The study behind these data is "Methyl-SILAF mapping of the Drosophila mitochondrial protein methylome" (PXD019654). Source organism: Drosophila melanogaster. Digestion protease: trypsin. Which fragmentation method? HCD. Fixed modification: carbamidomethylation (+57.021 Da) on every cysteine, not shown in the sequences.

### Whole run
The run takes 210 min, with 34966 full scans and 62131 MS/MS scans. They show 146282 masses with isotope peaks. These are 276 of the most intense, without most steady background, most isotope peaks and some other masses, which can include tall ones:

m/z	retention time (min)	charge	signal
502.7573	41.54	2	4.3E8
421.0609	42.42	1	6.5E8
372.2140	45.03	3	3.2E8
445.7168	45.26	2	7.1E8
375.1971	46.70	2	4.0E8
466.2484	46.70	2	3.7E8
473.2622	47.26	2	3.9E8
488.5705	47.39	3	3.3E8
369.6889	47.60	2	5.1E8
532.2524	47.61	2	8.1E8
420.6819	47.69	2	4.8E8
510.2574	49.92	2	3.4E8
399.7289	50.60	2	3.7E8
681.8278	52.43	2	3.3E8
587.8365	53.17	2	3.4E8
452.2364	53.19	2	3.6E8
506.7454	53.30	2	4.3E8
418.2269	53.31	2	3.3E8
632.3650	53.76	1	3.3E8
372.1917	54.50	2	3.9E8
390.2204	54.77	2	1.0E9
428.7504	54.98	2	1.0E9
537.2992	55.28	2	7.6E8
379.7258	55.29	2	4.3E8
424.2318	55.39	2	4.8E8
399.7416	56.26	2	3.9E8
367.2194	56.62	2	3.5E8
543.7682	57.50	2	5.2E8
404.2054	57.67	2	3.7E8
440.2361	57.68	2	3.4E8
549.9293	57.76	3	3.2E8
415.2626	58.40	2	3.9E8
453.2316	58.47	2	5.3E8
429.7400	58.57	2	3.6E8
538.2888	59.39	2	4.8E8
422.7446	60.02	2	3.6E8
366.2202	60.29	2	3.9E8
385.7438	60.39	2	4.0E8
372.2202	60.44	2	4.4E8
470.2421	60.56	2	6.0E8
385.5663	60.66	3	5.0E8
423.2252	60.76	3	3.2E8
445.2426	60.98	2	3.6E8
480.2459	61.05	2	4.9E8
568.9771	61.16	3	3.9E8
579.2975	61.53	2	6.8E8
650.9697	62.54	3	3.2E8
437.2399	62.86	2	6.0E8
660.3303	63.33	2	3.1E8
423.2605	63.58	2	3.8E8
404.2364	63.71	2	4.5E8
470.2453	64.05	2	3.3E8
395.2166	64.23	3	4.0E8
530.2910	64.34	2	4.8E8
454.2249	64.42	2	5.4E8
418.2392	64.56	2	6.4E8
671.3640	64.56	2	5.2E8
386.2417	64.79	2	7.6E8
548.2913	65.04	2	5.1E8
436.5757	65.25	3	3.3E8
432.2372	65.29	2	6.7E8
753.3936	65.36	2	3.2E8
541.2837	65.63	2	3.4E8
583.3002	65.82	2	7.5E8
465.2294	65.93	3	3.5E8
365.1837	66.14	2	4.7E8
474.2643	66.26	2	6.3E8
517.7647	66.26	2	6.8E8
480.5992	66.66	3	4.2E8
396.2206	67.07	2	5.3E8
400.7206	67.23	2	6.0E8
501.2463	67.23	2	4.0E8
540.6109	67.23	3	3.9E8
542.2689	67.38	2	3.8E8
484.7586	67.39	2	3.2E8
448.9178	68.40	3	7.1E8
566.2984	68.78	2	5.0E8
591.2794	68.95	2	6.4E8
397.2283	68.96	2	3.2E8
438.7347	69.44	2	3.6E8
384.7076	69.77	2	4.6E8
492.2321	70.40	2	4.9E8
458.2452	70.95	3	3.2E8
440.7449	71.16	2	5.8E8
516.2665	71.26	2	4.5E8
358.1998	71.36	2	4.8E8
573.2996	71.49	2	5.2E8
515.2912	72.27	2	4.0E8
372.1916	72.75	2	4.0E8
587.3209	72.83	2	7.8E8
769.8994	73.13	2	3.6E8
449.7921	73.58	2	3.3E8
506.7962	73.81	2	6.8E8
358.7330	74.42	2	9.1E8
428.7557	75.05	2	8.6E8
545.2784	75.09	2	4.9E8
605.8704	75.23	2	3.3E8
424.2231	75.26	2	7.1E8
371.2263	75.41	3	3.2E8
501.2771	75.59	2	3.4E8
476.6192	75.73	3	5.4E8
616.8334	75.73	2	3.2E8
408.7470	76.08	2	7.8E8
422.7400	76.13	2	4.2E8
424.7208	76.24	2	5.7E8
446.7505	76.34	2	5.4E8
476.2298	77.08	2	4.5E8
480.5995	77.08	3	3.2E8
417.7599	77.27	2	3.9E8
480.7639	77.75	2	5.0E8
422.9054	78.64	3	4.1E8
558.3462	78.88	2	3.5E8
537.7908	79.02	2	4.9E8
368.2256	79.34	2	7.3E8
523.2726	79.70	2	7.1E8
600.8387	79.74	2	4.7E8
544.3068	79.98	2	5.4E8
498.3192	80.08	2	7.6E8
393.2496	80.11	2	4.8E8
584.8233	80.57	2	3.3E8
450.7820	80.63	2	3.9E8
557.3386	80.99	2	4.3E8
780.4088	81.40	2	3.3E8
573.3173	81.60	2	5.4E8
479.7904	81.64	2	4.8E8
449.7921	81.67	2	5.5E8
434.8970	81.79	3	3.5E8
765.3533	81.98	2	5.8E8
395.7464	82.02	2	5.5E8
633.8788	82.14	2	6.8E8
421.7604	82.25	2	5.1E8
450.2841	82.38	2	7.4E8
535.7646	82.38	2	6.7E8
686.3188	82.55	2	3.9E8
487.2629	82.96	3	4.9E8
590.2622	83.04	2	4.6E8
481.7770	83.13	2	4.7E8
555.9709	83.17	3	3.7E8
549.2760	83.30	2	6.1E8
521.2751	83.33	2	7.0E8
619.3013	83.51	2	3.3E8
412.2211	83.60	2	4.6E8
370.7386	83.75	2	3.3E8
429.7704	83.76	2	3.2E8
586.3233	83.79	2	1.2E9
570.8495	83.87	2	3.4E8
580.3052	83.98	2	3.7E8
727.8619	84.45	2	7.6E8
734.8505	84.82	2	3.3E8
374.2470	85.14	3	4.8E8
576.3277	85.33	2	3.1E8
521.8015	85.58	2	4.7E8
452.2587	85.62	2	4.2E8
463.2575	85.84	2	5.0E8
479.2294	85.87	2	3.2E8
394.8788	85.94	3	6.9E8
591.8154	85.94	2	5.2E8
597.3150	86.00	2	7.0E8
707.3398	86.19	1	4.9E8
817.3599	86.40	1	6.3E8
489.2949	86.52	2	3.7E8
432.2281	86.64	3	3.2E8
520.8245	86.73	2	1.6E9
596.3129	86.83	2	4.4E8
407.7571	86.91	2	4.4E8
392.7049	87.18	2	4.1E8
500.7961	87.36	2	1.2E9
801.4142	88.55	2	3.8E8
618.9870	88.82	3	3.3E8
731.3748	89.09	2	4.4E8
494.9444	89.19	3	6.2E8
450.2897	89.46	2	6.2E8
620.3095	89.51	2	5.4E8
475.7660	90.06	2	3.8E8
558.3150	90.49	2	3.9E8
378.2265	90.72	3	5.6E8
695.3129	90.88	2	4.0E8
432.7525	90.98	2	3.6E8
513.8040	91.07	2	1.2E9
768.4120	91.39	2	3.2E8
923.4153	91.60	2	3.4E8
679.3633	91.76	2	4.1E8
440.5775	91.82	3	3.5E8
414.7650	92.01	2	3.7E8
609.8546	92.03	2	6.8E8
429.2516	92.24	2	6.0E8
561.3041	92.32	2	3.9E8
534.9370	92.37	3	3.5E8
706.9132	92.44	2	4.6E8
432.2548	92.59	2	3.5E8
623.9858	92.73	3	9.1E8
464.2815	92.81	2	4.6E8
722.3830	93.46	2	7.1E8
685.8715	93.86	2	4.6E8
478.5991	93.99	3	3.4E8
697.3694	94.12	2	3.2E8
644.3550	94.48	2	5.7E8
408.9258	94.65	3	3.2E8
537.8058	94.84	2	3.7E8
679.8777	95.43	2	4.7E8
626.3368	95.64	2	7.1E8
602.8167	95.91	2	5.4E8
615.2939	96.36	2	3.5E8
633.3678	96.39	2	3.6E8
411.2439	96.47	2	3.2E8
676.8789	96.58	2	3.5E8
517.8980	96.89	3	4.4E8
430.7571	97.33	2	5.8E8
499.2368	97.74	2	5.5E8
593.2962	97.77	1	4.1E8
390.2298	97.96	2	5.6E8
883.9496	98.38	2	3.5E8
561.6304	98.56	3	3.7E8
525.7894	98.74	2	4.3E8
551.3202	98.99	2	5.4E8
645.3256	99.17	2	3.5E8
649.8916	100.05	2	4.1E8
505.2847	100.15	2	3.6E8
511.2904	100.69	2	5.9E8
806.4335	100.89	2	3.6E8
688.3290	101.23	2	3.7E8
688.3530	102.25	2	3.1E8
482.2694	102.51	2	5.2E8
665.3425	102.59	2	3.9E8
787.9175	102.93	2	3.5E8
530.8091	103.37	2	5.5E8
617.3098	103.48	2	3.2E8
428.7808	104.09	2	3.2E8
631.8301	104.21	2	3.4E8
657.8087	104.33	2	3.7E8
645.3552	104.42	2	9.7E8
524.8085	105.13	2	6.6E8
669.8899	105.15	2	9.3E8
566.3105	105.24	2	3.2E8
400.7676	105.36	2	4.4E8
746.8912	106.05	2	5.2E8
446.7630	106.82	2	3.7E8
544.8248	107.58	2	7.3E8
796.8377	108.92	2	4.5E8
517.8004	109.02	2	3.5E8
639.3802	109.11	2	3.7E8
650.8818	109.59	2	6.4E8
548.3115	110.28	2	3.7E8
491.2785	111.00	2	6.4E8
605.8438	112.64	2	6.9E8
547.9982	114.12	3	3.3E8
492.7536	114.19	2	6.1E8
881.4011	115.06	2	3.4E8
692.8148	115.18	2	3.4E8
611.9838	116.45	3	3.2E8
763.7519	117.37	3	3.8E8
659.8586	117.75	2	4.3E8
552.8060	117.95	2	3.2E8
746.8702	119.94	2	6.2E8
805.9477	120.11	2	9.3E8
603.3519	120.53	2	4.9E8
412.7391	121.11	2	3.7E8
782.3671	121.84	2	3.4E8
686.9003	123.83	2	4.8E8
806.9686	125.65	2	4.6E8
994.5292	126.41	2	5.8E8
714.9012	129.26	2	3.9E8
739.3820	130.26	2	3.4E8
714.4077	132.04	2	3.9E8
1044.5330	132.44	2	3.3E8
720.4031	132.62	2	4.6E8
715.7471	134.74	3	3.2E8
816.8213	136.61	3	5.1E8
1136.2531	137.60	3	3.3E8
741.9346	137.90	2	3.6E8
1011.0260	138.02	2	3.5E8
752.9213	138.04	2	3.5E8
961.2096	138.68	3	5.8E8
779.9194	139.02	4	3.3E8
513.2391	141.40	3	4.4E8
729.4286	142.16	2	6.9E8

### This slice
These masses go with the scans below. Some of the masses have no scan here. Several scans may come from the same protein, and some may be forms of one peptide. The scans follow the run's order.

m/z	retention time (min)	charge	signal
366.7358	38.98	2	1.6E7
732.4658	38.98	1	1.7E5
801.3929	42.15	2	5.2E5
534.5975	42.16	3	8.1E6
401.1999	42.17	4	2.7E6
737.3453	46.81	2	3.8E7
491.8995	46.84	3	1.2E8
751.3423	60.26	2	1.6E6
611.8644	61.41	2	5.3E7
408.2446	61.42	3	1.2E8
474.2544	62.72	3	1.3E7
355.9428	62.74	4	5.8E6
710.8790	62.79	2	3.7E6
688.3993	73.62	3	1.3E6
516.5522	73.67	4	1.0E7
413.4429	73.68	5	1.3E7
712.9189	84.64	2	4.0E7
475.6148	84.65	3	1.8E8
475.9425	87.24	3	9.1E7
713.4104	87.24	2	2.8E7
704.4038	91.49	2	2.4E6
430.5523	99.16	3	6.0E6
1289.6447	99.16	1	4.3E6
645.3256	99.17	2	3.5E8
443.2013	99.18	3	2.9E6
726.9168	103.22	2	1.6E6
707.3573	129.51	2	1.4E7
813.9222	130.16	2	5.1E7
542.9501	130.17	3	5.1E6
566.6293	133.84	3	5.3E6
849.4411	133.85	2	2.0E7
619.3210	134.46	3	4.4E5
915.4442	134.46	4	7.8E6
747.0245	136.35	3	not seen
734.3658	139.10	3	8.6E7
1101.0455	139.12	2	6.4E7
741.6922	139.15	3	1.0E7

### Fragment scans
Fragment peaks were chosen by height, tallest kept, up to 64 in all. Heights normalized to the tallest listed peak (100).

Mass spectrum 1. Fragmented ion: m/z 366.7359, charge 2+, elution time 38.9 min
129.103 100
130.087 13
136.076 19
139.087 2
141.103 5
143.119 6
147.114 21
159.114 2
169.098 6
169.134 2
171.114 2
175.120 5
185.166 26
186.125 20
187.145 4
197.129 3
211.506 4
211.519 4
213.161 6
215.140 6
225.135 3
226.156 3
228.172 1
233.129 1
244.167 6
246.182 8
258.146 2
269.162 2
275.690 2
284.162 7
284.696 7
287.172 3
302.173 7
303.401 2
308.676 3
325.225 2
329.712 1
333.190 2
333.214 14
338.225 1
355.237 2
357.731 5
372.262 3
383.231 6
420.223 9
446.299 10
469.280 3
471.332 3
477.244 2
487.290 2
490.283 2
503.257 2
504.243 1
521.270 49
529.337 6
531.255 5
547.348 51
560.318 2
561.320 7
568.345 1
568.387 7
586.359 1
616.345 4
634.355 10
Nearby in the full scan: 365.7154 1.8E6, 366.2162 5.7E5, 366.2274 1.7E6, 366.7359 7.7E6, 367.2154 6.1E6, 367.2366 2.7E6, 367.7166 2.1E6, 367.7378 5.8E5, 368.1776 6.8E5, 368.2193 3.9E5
Fragment assignments:
  147.114 y1 +K
  246.182 y2 +V
  333.214 y3 +S
  446.299 y4 +L
  547.348 y5 +T
  338.225 y6^2 +K
  186.125 b2 +GK
  287.172 b3 +T
  487.290 b5 +LS
  586.359 b6 +V
  129.103 y1-H2O
  130.087 y1-NH3
  228.172 y2-H2O
  215.140 y4-NH3^2
  529.337 y5-H2O
  329.712 y6-NH3^2
  169.098 b2-NH3
  269.162 b3-H2O
  383.231 b4-NH3
  469.280 b5-H2O
  568.345 b6-H2O
  357.731 prec-H2O^2
  284.162 TLS-H2O internal
  302.173 TLS internal
Assignment: GKTLSVK
Conf.: 0.99

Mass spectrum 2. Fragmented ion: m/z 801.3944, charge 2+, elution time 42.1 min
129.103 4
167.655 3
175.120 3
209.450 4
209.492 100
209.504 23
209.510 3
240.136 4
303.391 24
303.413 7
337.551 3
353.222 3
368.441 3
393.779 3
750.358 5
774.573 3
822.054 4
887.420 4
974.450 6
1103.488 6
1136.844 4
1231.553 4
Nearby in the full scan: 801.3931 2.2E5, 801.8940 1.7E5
Fragment assignments:
  175.120 y1 +R
  750.358 y6
  887.420 y7 +H
  974.450 y8 +S
  1103.488 y9 +E
  1231.553 y10 +Q
  240.136 b2-H2O
  353.222 b3-H2O
Assignment: KELQESHTCVTNR
Conf.: 0.99

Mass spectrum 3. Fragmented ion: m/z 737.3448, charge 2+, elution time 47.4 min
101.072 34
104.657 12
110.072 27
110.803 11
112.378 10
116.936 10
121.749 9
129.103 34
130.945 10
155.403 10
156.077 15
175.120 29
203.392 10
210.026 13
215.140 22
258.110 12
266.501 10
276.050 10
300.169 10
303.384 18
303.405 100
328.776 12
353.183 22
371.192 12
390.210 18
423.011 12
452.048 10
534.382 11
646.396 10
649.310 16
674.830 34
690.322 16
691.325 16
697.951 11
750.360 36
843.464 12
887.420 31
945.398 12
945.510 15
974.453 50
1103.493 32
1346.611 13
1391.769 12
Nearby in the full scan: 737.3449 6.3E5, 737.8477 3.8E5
Relative to scan 2, this peptide measures about 128.10 Da lighter. Shared peaks include scan 2's y1, y6, y7, y8 and y9.
Fragment assignments:
  175.120 y1 +R
  390.210 y3 +TN
  649.310 y5 +CV
  750.360 y6 +T
  887.420 y7 +H
  974.453 y8 +S
  1103.493 y9 +E
  371.192 b3 +ELQ
  353.183 b3-H2O
  215.140 a2
  101.072 imm. Q
  110.072 imm. H
Assignment: ELQESHTCVTNR
Conf.: 0.99

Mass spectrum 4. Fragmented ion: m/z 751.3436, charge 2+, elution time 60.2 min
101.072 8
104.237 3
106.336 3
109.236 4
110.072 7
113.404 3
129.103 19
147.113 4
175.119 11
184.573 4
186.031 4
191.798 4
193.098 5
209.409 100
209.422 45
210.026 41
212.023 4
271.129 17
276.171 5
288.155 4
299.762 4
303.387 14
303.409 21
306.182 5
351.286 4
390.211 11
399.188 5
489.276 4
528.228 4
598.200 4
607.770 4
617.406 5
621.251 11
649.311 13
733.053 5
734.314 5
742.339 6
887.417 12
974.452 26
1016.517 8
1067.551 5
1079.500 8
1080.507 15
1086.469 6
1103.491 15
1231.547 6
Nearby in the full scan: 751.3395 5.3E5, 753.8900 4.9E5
Against scan 3, the neutral mass is about 28.00 Da heavier. Shared peaks include scan 3's y1, y3, y5, y7, y8 and y9. Shifted by that mass: that scan's b3 to 399.188.
Fragment assignments:
  175.119 y1 +R
  390.211 y3 +TN
  489.276 y4 +V
  649.311 y5 +C
  887.417 y7 +HT
  974.452 y8 +S
  1103.491 y9 +E
  1231.547 y10 +Q
  271.129 b2 +[Formyl]-EL
  399.188 b3 +Q
  528.228 b4 +E
  1086.469 y9-NH3
  607.770 y10-NH3^2
  734.314 b6-H2O
  742.339 prec-H2O^2
  101.072 imm. Q
  110.072 imm. H
Assignment: [Formyl]-ELQESHTCVTNR
Conf.: 0.85

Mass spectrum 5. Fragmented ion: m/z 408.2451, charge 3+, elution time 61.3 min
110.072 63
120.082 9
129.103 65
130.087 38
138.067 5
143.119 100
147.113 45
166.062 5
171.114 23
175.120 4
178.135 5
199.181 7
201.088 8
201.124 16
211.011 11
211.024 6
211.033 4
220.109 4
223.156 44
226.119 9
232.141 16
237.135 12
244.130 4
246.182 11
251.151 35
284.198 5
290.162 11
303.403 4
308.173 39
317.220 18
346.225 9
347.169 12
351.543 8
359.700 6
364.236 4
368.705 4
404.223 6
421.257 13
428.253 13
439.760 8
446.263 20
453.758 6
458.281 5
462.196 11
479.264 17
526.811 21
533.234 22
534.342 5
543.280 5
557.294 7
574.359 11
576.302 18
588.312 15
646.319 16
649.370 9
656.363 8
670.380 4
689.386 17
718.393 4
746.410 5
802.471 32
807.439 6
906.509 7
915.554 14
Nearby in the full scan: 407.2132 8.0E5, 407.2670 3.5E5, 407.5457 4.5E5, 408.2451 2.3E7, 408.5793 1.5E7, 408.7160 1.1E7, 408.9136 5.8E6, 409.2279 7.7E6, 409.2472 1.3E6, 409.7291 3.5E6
Fragment assignments:
  147.113 y1 +K
  246.182 y2 +V
  317.220 y3 +A
  446.263 y4 +E
  574.359 y5 +K
  689.386 y6 +D
  802.471 y7 +L
  915.554 y8 +I
  458.281 y8^2
  526.811 y9^2 +H
  351.543 y9^3
  171.114 b2 +AV
  308.173 b3 +H
  421.257 b4 +I
  534.342 b5 +L
  649.370 b6 +D
  906.509 b8 +KE
  453.758 b8^2
  129.103 y1-H2O
  130.087 y1-NH3
  428.253 y4-H2O
  290.162 b3-H2O
  143.119 a2
  201.088 EA internal
  223.156 HI-CO internal
  237.135 VH internal
  244.130 DK internal
  251.151 HI internal
  364.236 HIL internal
  479.264 HILD internal
  110.072 imm. H
Assignment: AVHILDKEAVK
Conf.: 0.99

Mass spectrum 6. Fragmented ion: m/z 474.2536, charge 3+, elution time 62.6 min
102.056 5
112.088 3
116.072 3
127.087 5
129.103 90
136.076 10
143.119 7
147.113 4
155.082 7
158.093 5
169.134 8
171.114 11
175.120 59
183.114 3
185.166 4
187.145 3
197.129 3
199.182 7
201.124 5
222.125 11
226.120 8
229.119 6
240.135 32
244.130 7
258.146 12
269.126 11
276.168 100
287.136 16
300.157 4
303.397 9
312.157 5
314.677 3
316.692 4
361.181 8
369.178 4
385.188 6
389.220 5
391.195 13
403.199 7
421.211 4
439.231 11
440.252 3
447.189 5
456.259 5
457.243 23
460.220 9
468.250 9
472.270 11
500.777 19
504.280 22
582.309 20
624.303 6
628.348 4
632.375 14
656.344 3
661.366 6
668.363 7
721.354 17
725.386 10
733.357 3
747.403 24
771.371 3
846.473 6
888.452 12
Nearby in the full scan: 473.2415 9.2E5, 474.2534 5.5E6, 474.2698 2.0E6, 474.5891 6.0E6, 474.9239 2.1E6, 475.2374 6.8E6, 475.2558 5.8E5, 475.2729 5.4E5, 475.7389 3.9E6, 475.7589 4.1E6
Fragment assignments:
  175.120 y1 +R
  276.168 y2 +T
  391.195 y3 +D
  504.280 y4 +L
  632.375 y5 +K
  316.692 y5^2
  747.403 y6 +D
  846.473 y7 +V
  472.270 y8^2 +P
  500.777 y9^2 +G
  582.309 y10^2 +Y
  258.146 b2 +EK
  421.211 b3 +Y
  158.093 y1-NH3
  244.130 y4-NH3^2
  240.135 b2-H2O
  403.199 b3-H2O
  460.220 b4-H2O
  656.344 b6-H2O
  771.371 b7-H2O
  102.056 a1
  468.250 prec-H2O^3
  127.087 GP-CO internal
  155.082 GP internal
  169.134 PV-CO internal
  197.129 PV internal
  201.124 LD-CO internal
  229.119 LD internal
  312.157 PVD internal
  369.178 GPVD internal
  440.252 PVDK internal
  668.363 PVDKLD internal
  112.088 imm. R-NH3
  136.076 imm. Y
Assignment: EKYGPVDKLDTR
Conf.: 0.99

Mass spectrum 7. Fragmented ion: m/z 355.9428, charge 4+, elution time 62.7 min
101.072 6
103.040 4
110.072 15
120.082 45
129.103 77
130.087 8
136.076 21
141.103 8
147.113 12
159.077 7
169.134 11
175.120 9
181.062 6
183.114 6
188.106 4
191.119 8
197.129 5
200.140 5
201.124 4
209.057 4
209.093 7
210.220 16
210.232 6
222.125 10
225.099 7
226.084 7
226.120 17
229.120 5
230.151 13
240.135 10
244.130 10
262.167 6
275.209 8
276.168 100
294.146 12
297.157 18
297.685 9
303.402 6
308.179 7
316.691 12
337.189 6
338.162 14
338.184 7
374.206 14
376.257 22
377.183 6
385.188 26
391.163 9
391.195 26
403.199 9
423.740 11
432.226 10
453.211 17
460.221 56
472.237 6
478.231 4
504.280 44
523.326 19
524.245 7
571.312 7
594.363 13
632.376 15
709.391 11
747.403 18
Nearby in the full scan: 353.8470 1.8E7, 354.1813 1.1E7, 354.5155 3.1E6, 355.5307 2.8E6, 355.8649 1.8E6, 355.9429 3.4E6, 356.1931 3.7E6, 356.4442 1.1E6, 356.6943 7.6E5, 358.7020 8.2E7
Same neutral mass as scan 6, in a different charge state and at about the same time. Recurring here: that scan's y1, y2, y3, y4, y5, y5^2 and y6.
Fragment assignments:
  175.120 y1 +R
  276.168 y2 +T
  391.195 y3 +D
  504.280 y4 +L
  632.376 y5 +K
  316.691 y5^2
  747.403 y6 +D
  374.206 y6^2
  423.740 y7^2 +V
  478.231 b4
  244.130 y4-NH3^2
  308.179 y5-NH3^2
  240.135 b2-H2O
  403.199 b3-H2O
  460.221 b4-H2O
  230.151 a2
  169.134 PV-CO internal
  197.129 PV internal
  201.124 LD-CO internal
  229.120 LD internal
  136.076 imm. Y
Assignment: EKYGPVDKLDTR
Conf.: 0.99
Apparently also in the isolation window: QNLDAFTKK/3 at m/z 355.53, with y1 147.113, y2 275.209, y3 376.257, y4 523.326, y5 594.363, y6 709.391

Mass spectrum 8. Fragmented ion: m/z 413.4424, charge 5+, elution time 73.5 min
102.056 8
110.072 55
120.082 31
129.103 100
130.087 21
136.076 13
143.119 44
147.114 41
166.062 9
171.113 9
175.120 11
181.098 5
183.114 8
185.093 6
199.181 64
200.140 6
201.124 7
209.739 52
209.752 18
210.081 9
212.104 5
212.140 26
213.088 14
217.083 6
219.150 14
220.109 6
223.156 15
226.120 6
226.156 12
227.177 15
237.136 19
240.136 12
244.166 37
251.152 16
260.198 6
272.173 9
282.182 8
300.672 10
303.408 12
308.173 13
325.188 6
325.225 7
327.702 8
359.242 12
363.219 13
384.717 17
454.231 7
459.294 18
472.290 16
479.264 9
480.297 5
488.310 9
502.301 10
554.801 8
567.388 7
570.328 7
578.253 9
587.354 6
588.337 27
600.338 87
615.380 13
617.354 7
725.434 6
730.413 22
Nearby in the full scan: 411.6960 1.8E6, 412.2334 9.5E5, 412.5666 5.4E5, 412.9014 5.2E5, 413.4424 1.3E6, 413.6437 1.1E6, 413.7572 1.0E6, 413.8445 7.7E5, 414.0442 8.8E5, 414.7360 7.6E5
Relative to scan 5, the neutral mass is about 840.46 Da heavier. Recurring here: scan 5's b2, b3 and y1.
Fragment assignments:
  147.114 y1 +K
  244.166 y2 +P
  480.297 y4 +VH
  617.354 y5 +H
  171.113 b2 +AV
  308.173 b3 +H
  325.188 b6^2 +ILD
  129.103 y1-H2O
  130.087 y1-NH3
  226.156 y2-H2O
  143.119 a2
  479.264 HILD internal
  102.056 imm. E
  110.072 imm. H
Assignment: AVHILDKEAVKEIHVHPK
Conf.: 0.90

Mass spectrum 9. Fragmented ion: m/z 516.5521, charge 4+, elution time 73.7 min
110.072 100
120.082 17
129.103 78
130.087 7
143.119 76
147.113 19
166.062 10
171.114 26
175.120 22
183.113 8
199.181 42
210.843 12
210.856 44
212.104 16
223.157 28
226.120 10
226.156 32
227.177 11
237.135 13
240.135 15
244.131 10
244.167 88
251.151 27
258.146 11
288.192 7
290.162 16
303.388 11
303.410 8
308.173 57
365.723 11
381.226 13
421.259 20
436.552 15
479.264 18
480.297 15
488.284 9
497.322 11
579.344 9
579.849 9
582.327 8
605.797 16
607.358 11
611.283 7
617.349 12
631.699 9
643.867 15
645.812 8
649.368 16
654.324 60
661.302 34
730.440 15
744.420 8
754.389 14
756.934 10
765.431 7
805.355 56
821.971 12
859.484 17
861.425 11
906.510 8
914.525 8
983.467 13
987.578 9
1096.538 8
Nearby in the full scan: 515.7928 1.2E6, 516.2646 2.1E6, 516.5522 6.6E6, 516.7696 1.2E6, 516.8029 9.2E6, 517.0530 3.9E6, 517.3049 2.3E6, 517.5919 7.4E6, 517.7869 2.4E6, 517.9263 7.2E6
The same neutral mass as scan 8, in a different charge state and at about the same time. Recurring here: scan 8's b2, b3, y1, y2, y4 and y5.
Fragment assignments:
  147.113 y1 +K
  244.167 y2 +P
  381.226 y3 +H
  480.297 y4 +V
  617.349 y5 +H
  730.440 y6 +I
  365.723 y6^2
  859.484 y7 +E
  987.578 y8 +K
  579.344 y10^2 +AV
  643.867 y11^2 +E
  765.431 y13^2 +DK
  821.971 y14^2 +L
  631.699 y16^3 +HI
  171.114 b2 +AV
  308.173 b3 +H
  421.259 b4 +I
  649.368 b6 +LD
  906.510 b8 +KE
  129.103 y1-H2O
  130.087 y1-NH3
  226.156 y2-H2O
  290.162 b3-H2O
  143.119 a2
  199.181 IL-CO internal
  223.157 HI-CO internal
  227.177 IL internal
  237.135 VH internal
  240.135 KE-H2O internal
  244.131 DK internal
  251.151 HI internal
  258.146 KE internal
  479.264 HILD internal
  110.072 imm. H
  579.849 y10^2+i
Assignment: AVHILDKEAVKEIHVHPK
Conf.: 0.99

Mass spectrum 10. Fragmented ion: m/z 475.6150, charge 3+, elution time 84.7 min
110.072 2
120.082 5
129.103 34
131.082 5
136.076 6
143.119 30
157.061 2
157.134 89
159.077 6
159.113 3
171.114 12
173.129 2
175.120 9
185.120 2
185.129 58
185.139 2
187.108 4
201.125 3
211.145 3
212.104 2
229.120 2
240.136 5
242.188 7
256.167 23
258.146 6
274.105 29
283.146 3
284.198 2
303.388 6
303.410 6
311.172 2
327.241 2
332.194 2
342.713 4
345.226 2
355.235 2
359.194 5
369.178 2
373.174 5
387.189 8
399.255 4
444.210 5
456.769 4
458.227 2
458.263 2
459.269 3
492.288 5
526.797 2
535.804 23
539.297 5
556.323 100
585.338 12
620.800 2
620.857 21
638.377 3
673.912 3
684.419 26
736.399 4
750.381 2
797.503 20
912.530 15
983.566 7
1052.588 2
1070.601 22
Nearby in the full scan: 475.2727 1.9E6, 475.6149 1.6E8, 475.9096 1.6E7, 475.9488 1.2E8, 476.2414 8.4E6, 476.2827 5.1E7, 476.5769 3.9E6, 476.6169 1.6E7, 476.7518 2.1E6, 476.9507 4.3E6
Fragment assignments:
  175.120 y1 +R
  345.226 y3 +GI
  459.269 y4 +N
  556.323 y5 +P
  684.419 y6 +K
  342.713 y6^2
  797.503 y7 +L
  399.255 y7^2
  912.530 y8 +D
  456.769 y8^2
  983.566 y9 +A
  492.288 y9^2
  1070.601 y10 +S
  535.804 y10^2
  585.338 y11^2 +V
  620.857 y12^2 +A
  185.129 b2 +AL
  256.167 b3 +A
  355.235 b4 +V
  539.297 y5-NH3
  1052.588 y10-H2O
  526.797 y10-H2O^2
  157.134 a2
  327.241 a4
  131.082 SA-CO internal
  143.119 AV-CO internal
  159.077 SA internal
  159.113 VS-CO internal
  171.114 AV internal
  187.108 VS internal
  201.125 DL-CO internal
  212.104 PN internal
  229.120 DL internal
  240.136 AVS-H2O internal
  242.188 LK internal
  258.146 AVS internal
  274.105 SAD internal
  284.198 LAV internal
  373.174 VSAD internal
  387.189 SADL internal
Assignment: ALAVSADLKPNGIR
Conf.: 0.99

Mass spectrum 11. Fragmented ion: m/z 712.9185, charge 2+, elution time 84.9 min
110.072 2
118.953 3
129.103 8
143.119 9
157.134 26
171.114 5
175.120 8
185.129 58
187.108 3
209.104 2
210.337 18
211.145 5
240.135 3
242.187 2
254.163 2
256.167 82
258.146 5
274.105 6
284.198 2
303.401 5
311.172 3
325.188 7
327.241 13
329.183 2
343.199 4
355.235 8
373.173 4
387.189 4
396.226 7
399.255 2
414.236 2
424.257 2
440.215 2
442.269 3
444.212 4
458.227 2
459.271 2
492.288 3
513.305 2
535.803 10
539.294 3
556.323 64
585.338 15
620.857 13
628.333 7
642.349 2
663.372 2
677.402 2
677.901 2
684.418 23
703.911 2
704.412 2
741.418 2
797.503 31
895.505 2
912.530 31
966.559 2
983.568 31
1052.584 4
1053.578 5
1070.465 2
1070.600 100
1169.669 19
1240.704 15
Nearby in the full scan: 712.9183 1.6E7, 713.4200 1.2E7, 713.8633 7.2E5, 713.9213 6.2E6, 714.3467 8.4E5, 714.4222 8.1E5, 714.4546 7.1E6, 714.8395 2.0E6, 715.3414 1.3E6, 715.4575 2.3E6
The same neutral mass as scan 10, at another charge and at about the same time. Recurring here: that scan's y7^2, y8, y9, y9^2, y10, y10^2, y11^2 and y12^2.
Fragment assignments:
  175.120 y1 +R
  459.271 y4 +NGI
  556.323 y5 +P
  684.418 y6 +K
  797.503 y7 +L
  399.255 y7^2
  912.530 y8 +D
  983.568 y9 +A
  492.288 y9^2
  1070.600 y10 +S
  535.803 y10^2
  1169.669 y11 +V
  585.338 y11^2
  1240.704 y12 +A
  620.857 y12^2
  677.402 y13^2 +L
  185.129 b2 +AL
  256.167 b3 +A
  355.235 b4 +V
  442.269 b5 +S
  513.305 b6 +A
  628.333 b7 +D
  741.418 b8 +L
  966.559 b10 +KP
  539.294 y5-NH3
  895.505 y8-NH3
  1052.584 y10-H2O
  1053.578 y10-NH3
  424.257 b5-H2O
  157.134 a2
  327.241 a4
  703.911 prec-H2O^2
  143.119 AV-CO internal
  171.114 AV internal
  187.108 VS internal
  240.135 AVS-H2O internal
  242.187 LK internal
  258.146 AVS internal
  274.105 SAD internal
  284.198 LAV internal
  329.183 AVSA internal
  373.173 VSAD internal
  387.189 SADL internal
  677.901 y13^2+i
  704.412 prec-H2O^2+i
Assignment: ALAVSADLKPNGIR
Conf.: 0.99

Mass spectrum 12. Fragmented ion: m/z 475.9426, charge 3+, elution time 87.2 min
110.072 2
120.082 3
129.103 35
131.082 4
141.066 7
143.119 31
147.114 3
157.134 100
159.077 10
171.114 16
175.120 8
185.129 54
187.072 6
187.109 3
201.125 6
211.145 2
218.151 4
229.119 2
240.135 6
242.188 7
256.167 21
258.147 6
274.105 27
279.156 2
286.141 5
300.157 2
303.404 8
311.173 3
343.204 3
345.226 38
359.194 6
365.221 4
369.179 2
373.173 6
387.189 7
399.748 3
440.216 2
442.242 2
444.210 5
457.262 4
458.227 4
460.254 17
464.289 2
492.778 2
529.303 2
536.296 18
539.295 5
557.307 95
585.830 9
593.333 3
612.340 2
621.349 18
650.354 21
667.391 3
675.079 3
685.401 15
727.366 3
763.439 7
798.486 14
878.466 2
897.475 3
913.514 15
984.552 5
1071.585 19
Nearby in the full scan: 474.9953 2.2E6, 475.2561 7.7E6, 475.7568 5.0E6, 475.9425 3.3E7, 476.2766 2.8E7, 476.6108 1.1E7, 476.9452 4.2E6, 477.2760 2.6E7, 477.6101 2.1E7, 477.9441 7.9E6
Relative to scan 10, this peptide measures about 0.98 Da heavier. Shared peaks include scan 10's b2, b3, y1 and y3. Shifted by that mass, divided by the ion's charge: scan 10's y4 to 460.254, y5 to 557.307, y6 to 685.401, y6^2 to 343.204, y7 to 798.486.
Fragment assignments:
  175.120 y1 +R
  345.226 y3 +GI
  460.254 y4 +N[Deamidated]
  557.307 y5 +P
  279.156 y5^2
  685.401 y6 +K
  343.204 y6^2
  798.486 y7 +L
  399.748 y7^2
  913.514 y8 +D
  457.262 y8^2
  984.552 y9 +A
  492.778 y9^2
  1071.585 y10 +S
  536.296 y10^2
  585.830 y11^2 +V
  621.349 y12^2 +A
  185.129 b2 +AL
  256.167 b3 +A
  442.242 y4-H2O
  612.340 y12-H2O^2
  157.134 a2
  131.082 SA-CO internal
  141.066 SA-H2O internal
  143.119 AV-CO internal
  159.077 SA internal
  171.114 AV internal
  187.072 AD internal
  187.109 VS internal
  201.125 DL-CO internal
  229.119 DL internal
  240.135 AVS-H2O internal
  242.188 LK internal
  258.147 AVS internal
  274.105 SAD internal
  286.141 N[Deamidated]GI internal
  300.157 ADL internal
  373.173 VSAD internal
  387.189 SADL internal
Assignment: ALAVSADLKPN[Deamidated]GIR
Conf.: 0.99

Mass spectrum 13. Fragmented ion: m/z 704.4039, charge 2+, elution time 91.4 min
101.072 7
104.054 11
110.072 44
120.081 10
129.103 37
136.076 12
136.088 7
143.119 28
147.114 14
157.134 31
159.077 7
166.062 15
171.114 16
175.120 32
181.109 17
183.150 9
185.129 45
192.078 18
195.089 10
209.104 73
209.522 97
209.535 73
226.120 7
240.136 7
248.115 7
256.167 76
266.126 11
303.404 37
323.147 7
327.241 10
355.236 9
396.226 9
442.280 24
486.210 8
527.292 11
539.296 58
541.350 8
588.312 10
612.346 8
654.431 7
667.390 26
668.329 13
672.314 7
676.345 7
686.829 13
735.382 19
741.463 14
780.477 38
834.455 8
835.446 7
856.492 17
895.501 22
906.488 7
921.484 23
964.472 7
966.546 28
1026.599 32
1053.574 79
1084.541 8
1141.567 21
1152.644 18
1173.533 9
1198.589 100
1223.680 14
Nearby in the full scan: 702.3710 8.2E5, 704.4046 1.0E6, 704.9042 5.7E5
Against scan 11, this peptide measures about 17.03 Da lighter. The peaks in common include that scan's b2, b3, b4 and y1. Shifted by that mass: that scan's y5 to 539.296, y6 to 667.390, y7 to 780.477, y8 to 895.501, y10 to 1053.574.
Fragment assignments:
  175.120 y1 +R
  539.296 y5
  667.390 y6 +K
  780.477 y7 +L
  895.501 y8 +D
  1053.574 y10 +SA
  527.292 y10^2
  1152.644 y11 +V
  1223.680 y12 +A
  612.346 y12^2
  185.129 b2 +AL
  256.167 b3 +A
  355.236 b4 +V
  157.134 a2
  327.241 a4
Assignment: ALAVSADLKPN[Ammonia-loss]GIR
Conf.: 0.70

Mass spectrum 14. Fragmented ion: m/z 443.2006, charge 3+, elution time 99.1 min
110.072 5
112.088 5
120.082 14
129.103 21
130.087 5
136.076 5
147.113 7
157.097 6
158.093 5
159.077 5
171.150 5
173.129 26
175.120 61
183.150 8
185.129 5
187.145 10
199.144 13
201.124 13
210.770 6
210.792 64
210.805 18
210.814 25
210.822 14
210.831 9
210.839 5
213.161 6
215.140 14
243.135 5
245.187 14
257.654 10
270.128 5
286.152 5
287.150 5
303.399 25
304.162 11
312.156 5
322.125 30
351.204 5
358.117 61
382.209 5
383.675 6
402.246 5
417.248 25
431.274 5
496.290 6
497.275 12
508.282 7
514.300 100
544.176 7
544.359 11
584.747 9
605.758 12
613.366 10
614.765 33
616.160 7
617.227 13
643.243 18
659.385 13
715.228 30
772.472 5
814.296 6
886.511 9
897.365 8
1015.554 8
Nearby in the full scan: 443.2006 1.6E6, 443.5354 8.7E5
Fragment assignments:
  175.120 y1 +R
  304.162 y2 +E
  417.248 y3 +L
  514.300 y4 +P
  257.654 y4^2
  613.366 y5 +V
  383.675 y6^2 +D[Cation:Ca]
  614.765 y10^2
  157.097 b2 +VG
  715.228 b6
  814.296 b7 +V
  158.093 y1-NH3
  286.152 y2-H2O
  496.290 y4-H2O
  497.275 y4-NH3
  605.758 y10-H2O^2
  129.103 a2
  215.140 LE-CO internal
  243.135 LE internal
  112.088 imm. R-NH3
  120.082 imm. F
Assignment: VGEEFDVPLER + a calcium ion in place of two protons (+37.947 Da) (site open)
Conf.: 0.90

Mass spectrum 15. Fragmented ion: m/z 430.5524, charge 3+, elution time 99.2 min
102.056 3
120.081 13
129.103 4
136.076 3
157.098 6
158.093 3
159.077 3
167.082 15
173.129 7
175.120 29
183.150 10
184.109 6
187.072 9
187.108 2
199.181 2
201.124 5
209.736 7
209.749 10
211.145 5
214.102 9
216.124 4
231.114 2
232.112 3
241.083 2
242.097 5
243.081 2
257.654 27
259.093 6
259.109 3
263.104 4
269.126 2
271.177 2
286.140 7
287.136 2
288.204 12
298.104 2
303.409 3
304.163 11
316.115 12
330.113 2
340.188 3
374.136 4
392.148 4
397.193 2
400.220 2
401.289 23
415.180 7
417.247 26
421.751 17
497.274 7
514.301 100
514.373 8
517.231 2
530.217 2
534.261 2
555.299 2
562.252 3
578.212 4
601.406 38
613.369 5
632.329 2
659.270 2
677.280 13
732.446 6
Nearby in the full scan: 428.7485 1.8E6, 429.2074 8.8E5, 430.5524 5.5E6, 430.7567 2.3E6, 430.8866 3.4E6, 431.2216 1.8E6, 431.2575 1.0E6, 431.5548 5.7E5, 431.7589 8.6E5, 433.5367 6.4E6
Against scan 14, this peptide measures about 37.94 Da lighter. Shared peaks include scan 14's b2, y1, y2, y3, y4, y4^2 and y5. Shifted by that mass: that scan's b6 to 677.280.
Fragment assignments:
  175.120 y1 +R
  304.163 y2 +E
  417.247 y3 +L
  514.301 y4 +P
  257.654 y4^2
  613.369 y5 +V
  157.098 b2 +VG
  286.140 b3 +E
  415.180 b4 +E
  562.252 b5 +F
  677.280 b6 +D
  158.093 y1-NH3
  287.136 y2-NH3
  400.220 y3-NH3
  497.274 y4-NH3
  659.270 b6-H2O
  129.103 a2
  534.261 a5
  159.077 GE-CO internal
  183.150 PL-CO internal
  187.072 GE internal
  211.145 PL internal
  241.083 EE-H2O internal
  259.093 EE internal
  263.104 FD internal
  298.104 GEE-H2O internal
  316.115 GEE internal
  340.188 PLE internal
  374.136 EFD-H2O internal
  392.148 EFD internal
  102.056 imm. E
  120.081 imm. F
Assignment: VGEEFDVPLER
Conf.: 0.99

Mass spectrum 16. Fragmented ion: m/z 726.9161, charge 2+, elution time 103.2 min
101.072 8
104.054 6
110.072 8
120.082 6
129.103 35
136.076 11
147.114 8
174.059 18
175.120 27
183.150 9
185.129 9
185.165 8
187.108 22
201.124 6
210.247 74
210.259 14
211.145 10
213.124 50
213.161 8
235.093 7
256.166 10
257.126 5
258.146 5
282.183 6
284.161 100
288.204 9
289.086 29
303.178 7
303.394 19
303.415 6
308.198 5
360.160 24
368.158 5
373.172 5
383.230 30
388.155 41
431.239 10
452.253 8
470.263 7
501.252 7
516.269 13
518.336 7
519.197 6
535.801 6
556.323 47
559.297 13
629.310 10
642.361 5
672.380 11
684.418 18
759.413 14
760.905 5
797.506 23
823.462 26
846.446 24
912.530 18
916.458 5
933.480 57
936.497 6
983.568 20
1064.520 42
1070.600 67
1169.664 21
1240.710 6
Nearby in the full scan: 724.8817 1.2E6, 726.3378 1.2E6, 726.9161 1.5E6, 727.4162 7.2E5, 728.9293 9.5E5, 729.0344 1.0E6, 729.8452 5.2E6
Compared with scan 10, the neutral mass is about 27.99 Da heavier. Shared peaks include scan 10's y1, y5, y6, y7, y8, y9, y10 and y10^2. Moved by the same mass: scan 10's b2 to 213.124, b3 to 284.161, b4 to 383.230.
Fragment assignments:
  175.120 y1 +R
  288.204 y2 +I
  556.323 y5 +PNG
  684.418 y6 +K
  797.506 y7 +L
  912.530 y8 +D
  983.568 y9 +A
  1070.600 y10 +S
  535.801 y10^2
  1169.664 y11 +V
  1240.710 y12 +A
  213.124 b2 +[Formyl]-AL
  284.161 b3 +A
  383.230 b4 +V
  470.263 b5 +S
  452.253 b5-H2O
  185.129 a2
  256.166 a3
  187.108 VS internal
  258.146 AVS internal
  373.172 VSAD internal
Assignment: [Formyl]-ALAVSADLKPNGIR
Conf.: 0.85

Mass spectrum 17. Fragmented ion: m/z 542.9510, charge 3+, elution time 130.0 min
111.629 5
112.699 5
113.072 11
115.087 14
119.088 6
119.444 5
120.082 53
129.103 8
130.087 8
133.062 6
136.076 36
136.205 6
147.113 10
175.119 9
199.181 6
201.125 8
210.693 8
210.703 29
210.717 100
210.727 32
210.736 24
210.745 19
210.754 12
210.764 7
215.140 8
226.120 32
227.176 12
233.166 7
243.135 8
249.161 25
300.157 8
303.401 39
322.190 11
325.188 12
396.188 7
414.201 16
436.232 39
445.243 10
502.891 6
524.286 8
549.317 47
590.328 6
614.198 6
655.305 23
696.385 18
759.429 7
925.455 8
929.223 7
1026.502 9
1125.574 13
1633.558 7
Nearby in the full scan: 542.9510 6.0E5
Fragment assignments:
  175.119 y1 +R
  322.190 y2 +F
  436.232 y3 +N
  549.317 y4 +L
  696.385 y5 +F
  925.455 y7 +ND
  1026.502 y8 +T
  1125.574 y9 +V
  249.161 a2
  325.188 PQV internal
  655.305 PQVTND internal
  120.082 imm. F
  136.076 imm. Y
Assignment: LYPQVTNDFLNFR
Conf.: 0.99

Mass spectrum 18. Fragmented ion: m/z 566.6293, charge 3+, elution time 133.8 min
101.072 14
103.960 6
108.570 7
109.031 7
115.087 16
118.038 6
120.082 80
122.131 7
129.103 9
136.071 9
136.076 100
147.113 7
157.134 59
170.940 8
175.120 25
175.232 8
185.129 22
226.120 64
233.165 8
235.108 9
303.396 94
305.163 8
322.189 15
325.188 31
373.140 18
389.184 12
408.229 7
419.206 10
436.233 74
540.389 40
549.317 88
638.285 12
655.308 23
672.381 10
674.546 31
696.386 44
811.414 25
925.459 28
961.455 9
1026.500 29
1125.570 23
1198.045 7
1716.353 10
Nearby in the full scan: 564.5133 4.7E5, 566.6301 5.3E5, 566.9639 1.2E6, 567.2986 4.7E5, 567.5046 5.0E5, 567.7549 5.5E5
Against scan 17, this peptide measures about 71.03 Da heavier. Shared peaks include that scan's y1, y2, y3, y4, y5, y7, y8 and y9.
Fragment assignments:
  175.120 y1 +R
  322.189 y2 +F
  436.233 y3 +N
  549.317 y4 +L
  696.386 y5 +F
  811.414 y6 +D
  925.459 y7 +N
  1026.500 y8 +T
  1125.570 y9 +V
  185.129 b2 +AL
  672.381 b6
  305.163 y2-NH3
  419.206 y3-NH3
  157.134 a2
  226.120 PQ internal
  325.188 PQV internal
  389.184 YPQ internal
  655.308 PQVTND internal
  101.072 imm. Q
  120.082 imm. F
  136.076 imm. Y
Assignment: ALYPQVTNDFLNFR
Conf.: 0.99

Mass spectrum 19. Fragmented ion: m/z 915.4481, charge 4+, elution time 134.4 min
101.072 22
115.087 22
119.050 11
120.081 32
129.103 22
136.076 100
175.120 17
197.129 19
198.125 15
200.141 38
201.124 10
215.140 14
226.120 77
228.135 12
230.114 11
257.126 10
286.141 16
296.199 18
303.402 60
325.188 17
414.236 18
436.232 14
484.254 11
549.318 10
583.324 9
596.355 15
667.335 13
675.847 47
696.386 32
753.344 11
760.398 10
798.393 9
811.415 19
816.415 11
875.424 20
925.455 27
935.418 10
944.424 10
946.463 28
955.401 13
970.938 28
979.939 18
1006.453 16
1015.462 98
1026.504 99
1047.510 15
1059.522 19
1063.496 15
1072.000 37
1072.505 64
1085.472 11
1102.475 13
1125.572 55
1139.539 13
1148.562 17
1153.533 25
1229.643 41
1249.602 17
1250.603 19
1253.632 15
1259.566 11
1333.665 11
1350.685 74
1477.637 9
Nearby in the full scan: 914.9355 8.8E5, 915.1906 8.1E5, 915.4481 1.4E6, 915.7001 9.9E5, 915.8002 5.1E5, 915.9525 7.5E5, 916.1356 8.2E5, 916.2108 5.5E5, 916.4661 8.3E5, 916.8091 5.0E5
Fragment assignments:
  175.120 y1 +R
  436.232 y3 +NF
  549.318 y4 +L
  696.386 y5 +F
  811.415 y6 +D
  925.455 y7 +N
  1026.504 y8 +T
  1125.572 y9 +V
  1253.632 y10 +Q
  1350.685 y11 +P
  675.847 y11^2
  944.424 b16^2
  979.939 b17^2 +A
  1015.462 b18^2 +A
  1072.000 b19^2 +L
  1153.533 b20^2 +Y
  1333.665 y11-NH3
  667.335 y11-NH3^2
  935.418 b16-H2O^2
  970.938 b17-H2O^2
  1006.453 b18-H2O^2
  1063.496 b19-NH3^2
  215.140 a2
  198.125 PQ-CO internal
  200.141 QV-CO internal
  201.124 VT internal
  226.120 PQ internal
  228.135 QV internal
  230.114 SAA internal
  325.188 PQV internal
  101.072 imm. Q
  120.081 imm. F
  136.076 imm. Y
  1072.505 b19^2+i
Assignment: ELQESHTCVTNRDVMSAALYPQVTNDFLNFR isolated at M+3
Conf.: 0.90

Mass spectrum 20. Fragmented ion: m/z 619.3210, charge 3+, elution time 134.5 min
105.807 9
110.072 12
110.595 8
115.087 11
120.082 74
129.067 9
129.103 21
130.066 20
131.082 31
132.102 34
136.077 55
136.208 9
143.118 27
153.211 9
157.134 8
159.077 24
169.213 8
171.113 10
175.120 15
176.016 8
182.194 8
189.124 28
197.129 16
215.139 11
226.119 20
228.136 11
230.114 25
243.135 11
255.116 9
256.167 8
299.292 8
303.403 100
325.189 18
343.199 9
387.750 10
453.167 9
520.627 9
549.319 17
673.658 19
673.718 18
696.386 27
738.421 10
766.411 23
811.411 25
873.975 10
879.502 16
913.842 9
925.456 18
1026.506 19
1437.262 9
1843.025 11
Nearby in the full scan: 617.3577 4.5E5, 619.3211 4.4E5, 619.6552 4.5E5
Relative to scan 18, the neutral mass is about 158.08 Da heavier. Recurring here: scan 18's y1, y4, y5, y6, y7 and y8. Shifted by that mass: scan 18's b2 to 343.199 (b4 here).
Fragment assignments:
  175.120 y1 +R
  549.319 y4 +LNF
  696.386 y5 +F
  811.411 y6 +D
  925.456 y7 +N
  1026.506 y8 +T
  159.077 b2 +SA
  230.114 b3 +A
  343.199 b4 +L
  325.189 b4-H2O
  131.082 a2
  256.167 AAL internal
  120.082 imm. F
  136.077 imm. Y
Assignment: SAALYPQVTNDFLNFR
Conf.: 0.99

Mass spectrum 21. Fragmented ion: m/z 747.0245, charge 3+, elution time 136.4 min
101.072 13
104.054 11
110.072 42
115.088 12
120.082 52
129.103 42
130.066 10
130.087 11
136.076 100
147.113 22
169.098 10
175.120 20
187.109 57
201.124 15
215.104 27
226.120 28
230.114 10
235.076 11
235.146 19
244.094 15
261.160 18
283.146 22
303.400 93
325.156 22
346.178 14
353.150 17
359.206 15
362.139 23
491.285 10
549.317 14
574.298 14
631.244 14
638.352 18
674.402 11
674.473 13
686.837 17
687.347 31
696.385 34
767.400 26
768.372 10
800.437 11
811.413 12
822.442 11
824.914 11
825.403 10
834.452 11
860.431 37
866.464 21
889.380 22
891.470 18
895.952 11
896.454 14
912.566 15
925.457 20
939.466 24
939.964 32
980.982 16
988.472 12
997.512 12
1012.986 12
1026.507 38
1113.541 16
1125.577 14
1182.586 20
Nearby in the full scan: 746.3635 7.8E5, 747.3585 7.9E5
Fragment assignments: no ion series assigned
Assignment: unidentified

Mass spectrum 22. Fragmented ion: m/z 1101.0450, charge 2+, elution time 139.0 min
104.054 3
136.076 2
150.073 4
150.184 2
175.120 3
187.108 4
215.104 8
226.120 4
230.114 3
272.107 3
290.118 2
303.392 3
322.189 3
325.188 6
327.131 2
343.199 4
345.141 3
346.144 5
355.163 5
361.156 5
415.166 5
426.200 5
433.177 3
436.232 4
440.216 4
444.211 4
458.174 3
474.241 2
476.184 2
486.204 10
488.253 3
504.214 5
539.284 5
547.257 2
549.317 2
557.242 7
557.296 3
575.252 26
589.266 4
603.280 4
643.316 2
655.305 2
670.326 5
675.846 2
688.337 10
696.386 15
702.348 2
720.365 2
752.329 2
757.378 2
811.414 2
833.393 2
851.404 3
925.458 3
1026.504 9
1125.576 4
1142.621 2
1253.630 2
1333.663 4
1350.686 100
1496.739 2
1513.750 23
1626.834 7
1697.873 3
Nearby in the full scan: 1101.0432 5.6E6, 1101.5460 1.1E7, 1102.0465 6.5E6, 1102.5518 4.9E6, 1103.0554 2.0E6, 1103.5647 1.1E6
Against scan 20, the neutral mass is about 345.13 Da heavier. Recurring here: scan 20's y1, y4, y5, y6, y7 and y8. Shifted by that mass: that scan's b2 to 504.214 (b5 here), b3 to 575.252 (b6 here), b4 to 688.337 (b7 here).
Fragment assignments:
  175.120 y1 +R
  322.189 y2 +F
  436.232 y3 +N
  549.317 y4 +L
  696.386 y5 +F
  811.414 y6 +D
  925.458 y7 +N
  1026.504 y8 +T
  1125.576 y9 +V
  1253.630 y10 +Q
  1350.686 y11 +P
  675.846 y11^2
  1513.750 y12 +Y
  757.378 y12^2
  1626.834 y13 +L
  1697.873 y14 +A
  215.104 b2 +DV
  346.144 b3 +M
  433.177 b4 +S
  504.214 b5 +A
  575.252 b6 +A
  688.337 b7 +L
  851.404 b8 +Y
  1333.663 y11-NH3
  415.166 b4-H2O
  486.204 b5-H2O
  557.242 b6-H2O
  670.326 b7-H2O
  833.393 b8-H2O
  187.108 a2
  547.257 a6
  226.120 PQ internal
  230.114 SAA internal
  272.107 MSA-H2O internal
  290.118 MSA internal
  325.188 PQV internal
  343.199 SAAL internal
  361.156 MSAA internal
  488.253 YPQV internal
  655.305 PQVTND internal
  104.054 imm. M
  136.076 imm. Y
Assignment: DVMSAALYPQVTNDFLNFR
Conf.: 0.99

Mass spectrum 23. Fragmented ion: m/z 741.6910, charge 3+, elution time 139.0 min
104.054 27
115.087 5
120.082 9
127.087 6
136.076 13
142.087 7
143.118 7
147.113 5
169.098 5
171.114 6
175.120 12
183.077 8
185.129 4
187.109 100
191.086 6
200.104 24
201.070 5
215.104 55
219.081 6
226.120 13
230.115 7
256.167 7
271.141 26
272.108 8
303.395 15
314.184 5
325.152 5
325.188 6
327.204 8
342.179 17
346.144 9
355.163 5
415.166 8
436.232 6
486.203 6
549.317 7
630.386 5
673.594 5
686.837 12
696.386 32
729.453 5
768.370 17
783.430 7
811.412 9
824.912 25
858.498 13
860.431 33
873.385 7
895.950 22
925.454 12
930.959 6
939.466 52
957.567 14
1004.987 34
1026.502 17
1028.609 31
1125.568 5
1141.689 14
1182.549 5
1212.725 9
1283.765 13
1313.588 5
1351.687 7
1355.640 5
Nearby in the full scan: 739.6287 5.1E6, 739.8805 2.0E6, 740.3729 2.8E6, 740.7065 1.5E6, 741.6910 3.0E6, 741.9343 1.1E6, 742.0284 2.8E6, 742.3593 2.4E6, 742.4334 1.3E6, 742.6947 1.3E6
Fragment assignments: no ion series assigned
Assignment: unassigned

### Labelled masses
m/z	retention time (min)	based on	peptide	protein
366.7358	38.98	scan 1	GKTLSVK	Pcb
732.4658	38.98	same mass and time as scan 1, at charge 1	GKTLSVK	Pcb
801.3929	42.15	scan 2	KELQESHTCVTNR	Pcb
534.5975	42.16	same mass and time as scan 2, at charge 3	KELQESHTCVTNR	Pcb
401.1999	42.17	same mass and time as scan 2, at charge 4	KELQESHTCVTNR	Pcb
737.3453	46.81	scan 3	ELQESHTCVTNR	Pcb
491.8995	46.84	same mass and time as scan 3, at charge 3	ELQESHTCVTNR	Pcb
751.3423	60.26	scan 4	[Formyl]-ELQESHTCVTNR	Pcb
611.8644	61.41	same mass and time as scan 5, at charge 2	AVHILDKEAVK	Pcb
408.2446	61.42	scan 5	AVHILDKEAVK	Pcb
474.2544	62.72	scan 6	EKYGPVDKLDTR	Pcb
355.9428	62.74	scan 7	EKYGPVDKLDTR	Pcb
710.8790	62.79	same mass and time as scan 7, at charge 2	EKYGPVDKLDTR	Pcb
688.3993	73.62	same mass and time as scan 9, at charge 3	AVHILDKEAVKEIHVHPK	Pcb
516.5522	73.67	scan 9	AVHILDKEAVKEIHVHPK	Pcb
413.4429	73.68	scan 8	AVHILDKEAVKEIHVHPK	Pcb
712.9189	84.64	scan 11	ALAVSADLKPNGIR	Pcb
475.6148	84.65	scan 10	ALAVSADLKPNGIR	Pcb
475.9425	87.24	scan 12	ALAVSADLKPN[Deamidated]GIR	Pcb
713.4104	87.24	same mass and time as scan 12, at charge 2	ALAVSADLKPN[Deamidated]GIR	Pcb
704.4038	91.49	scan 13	ALAVSADLKPN[Ammonia-loss]GIR (uncertain)	Pcb, if the peptide is right
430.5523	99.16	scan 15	VGEEFDVPLER	Pcb
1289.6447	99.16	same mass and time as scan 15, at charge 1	VGEEFDVPLER	Pcb
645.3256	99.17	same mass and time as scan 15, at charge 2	VGEEFDVPLER	Pcb
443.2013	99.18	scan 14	VGEEFDVPLER and a calcium ion in place of two protons (+37.947 Da), position not fixed by the fragments	Pcb
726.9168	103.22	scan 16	[Formyl]-ALAVSADLKPNGIR	Pcb
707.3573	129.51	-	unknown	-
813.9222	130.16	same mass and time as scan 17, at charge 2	LYPQVTNDFLNFR	Pcb
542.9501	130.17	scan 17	LYPQVTNDFLNFR	Pcb
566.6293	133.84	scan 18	ALYPQVTNDFLNFR	Pcb
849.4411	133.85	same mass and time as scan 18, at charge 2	ALYPQVTNDFLNFR	Pcb
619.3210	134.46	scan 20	SAALYPQVTNDFLNFR	Pcb
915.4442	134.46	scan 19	ELQESHTCVTNRDVMSAALYPQVTNDFLNFR isolated at M+3	Pcb
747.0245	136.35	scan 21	unknown	-
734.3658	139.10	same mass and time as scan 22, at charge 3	DVMSAALYPQVTNDFLNFR	Pcb
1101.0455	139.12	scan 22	DVMSAALYPQVTNDFLNFR	Pcb
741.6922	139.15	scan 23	unknown	-

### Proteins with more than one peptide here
- Scans 1, 2, 3, 4, 5, 6, 7, 8, 9, 10, 11, 12, 14, 15, 16, 17, 18, 19, 20 and 22: 13 peptides of Pyruvate carboxylase (Pcb, Q0E9E2). These scans cover residues 1011-1054, 1062-1093 and 1105-1122 of its 1197 residues. Scan 13 may belong here too.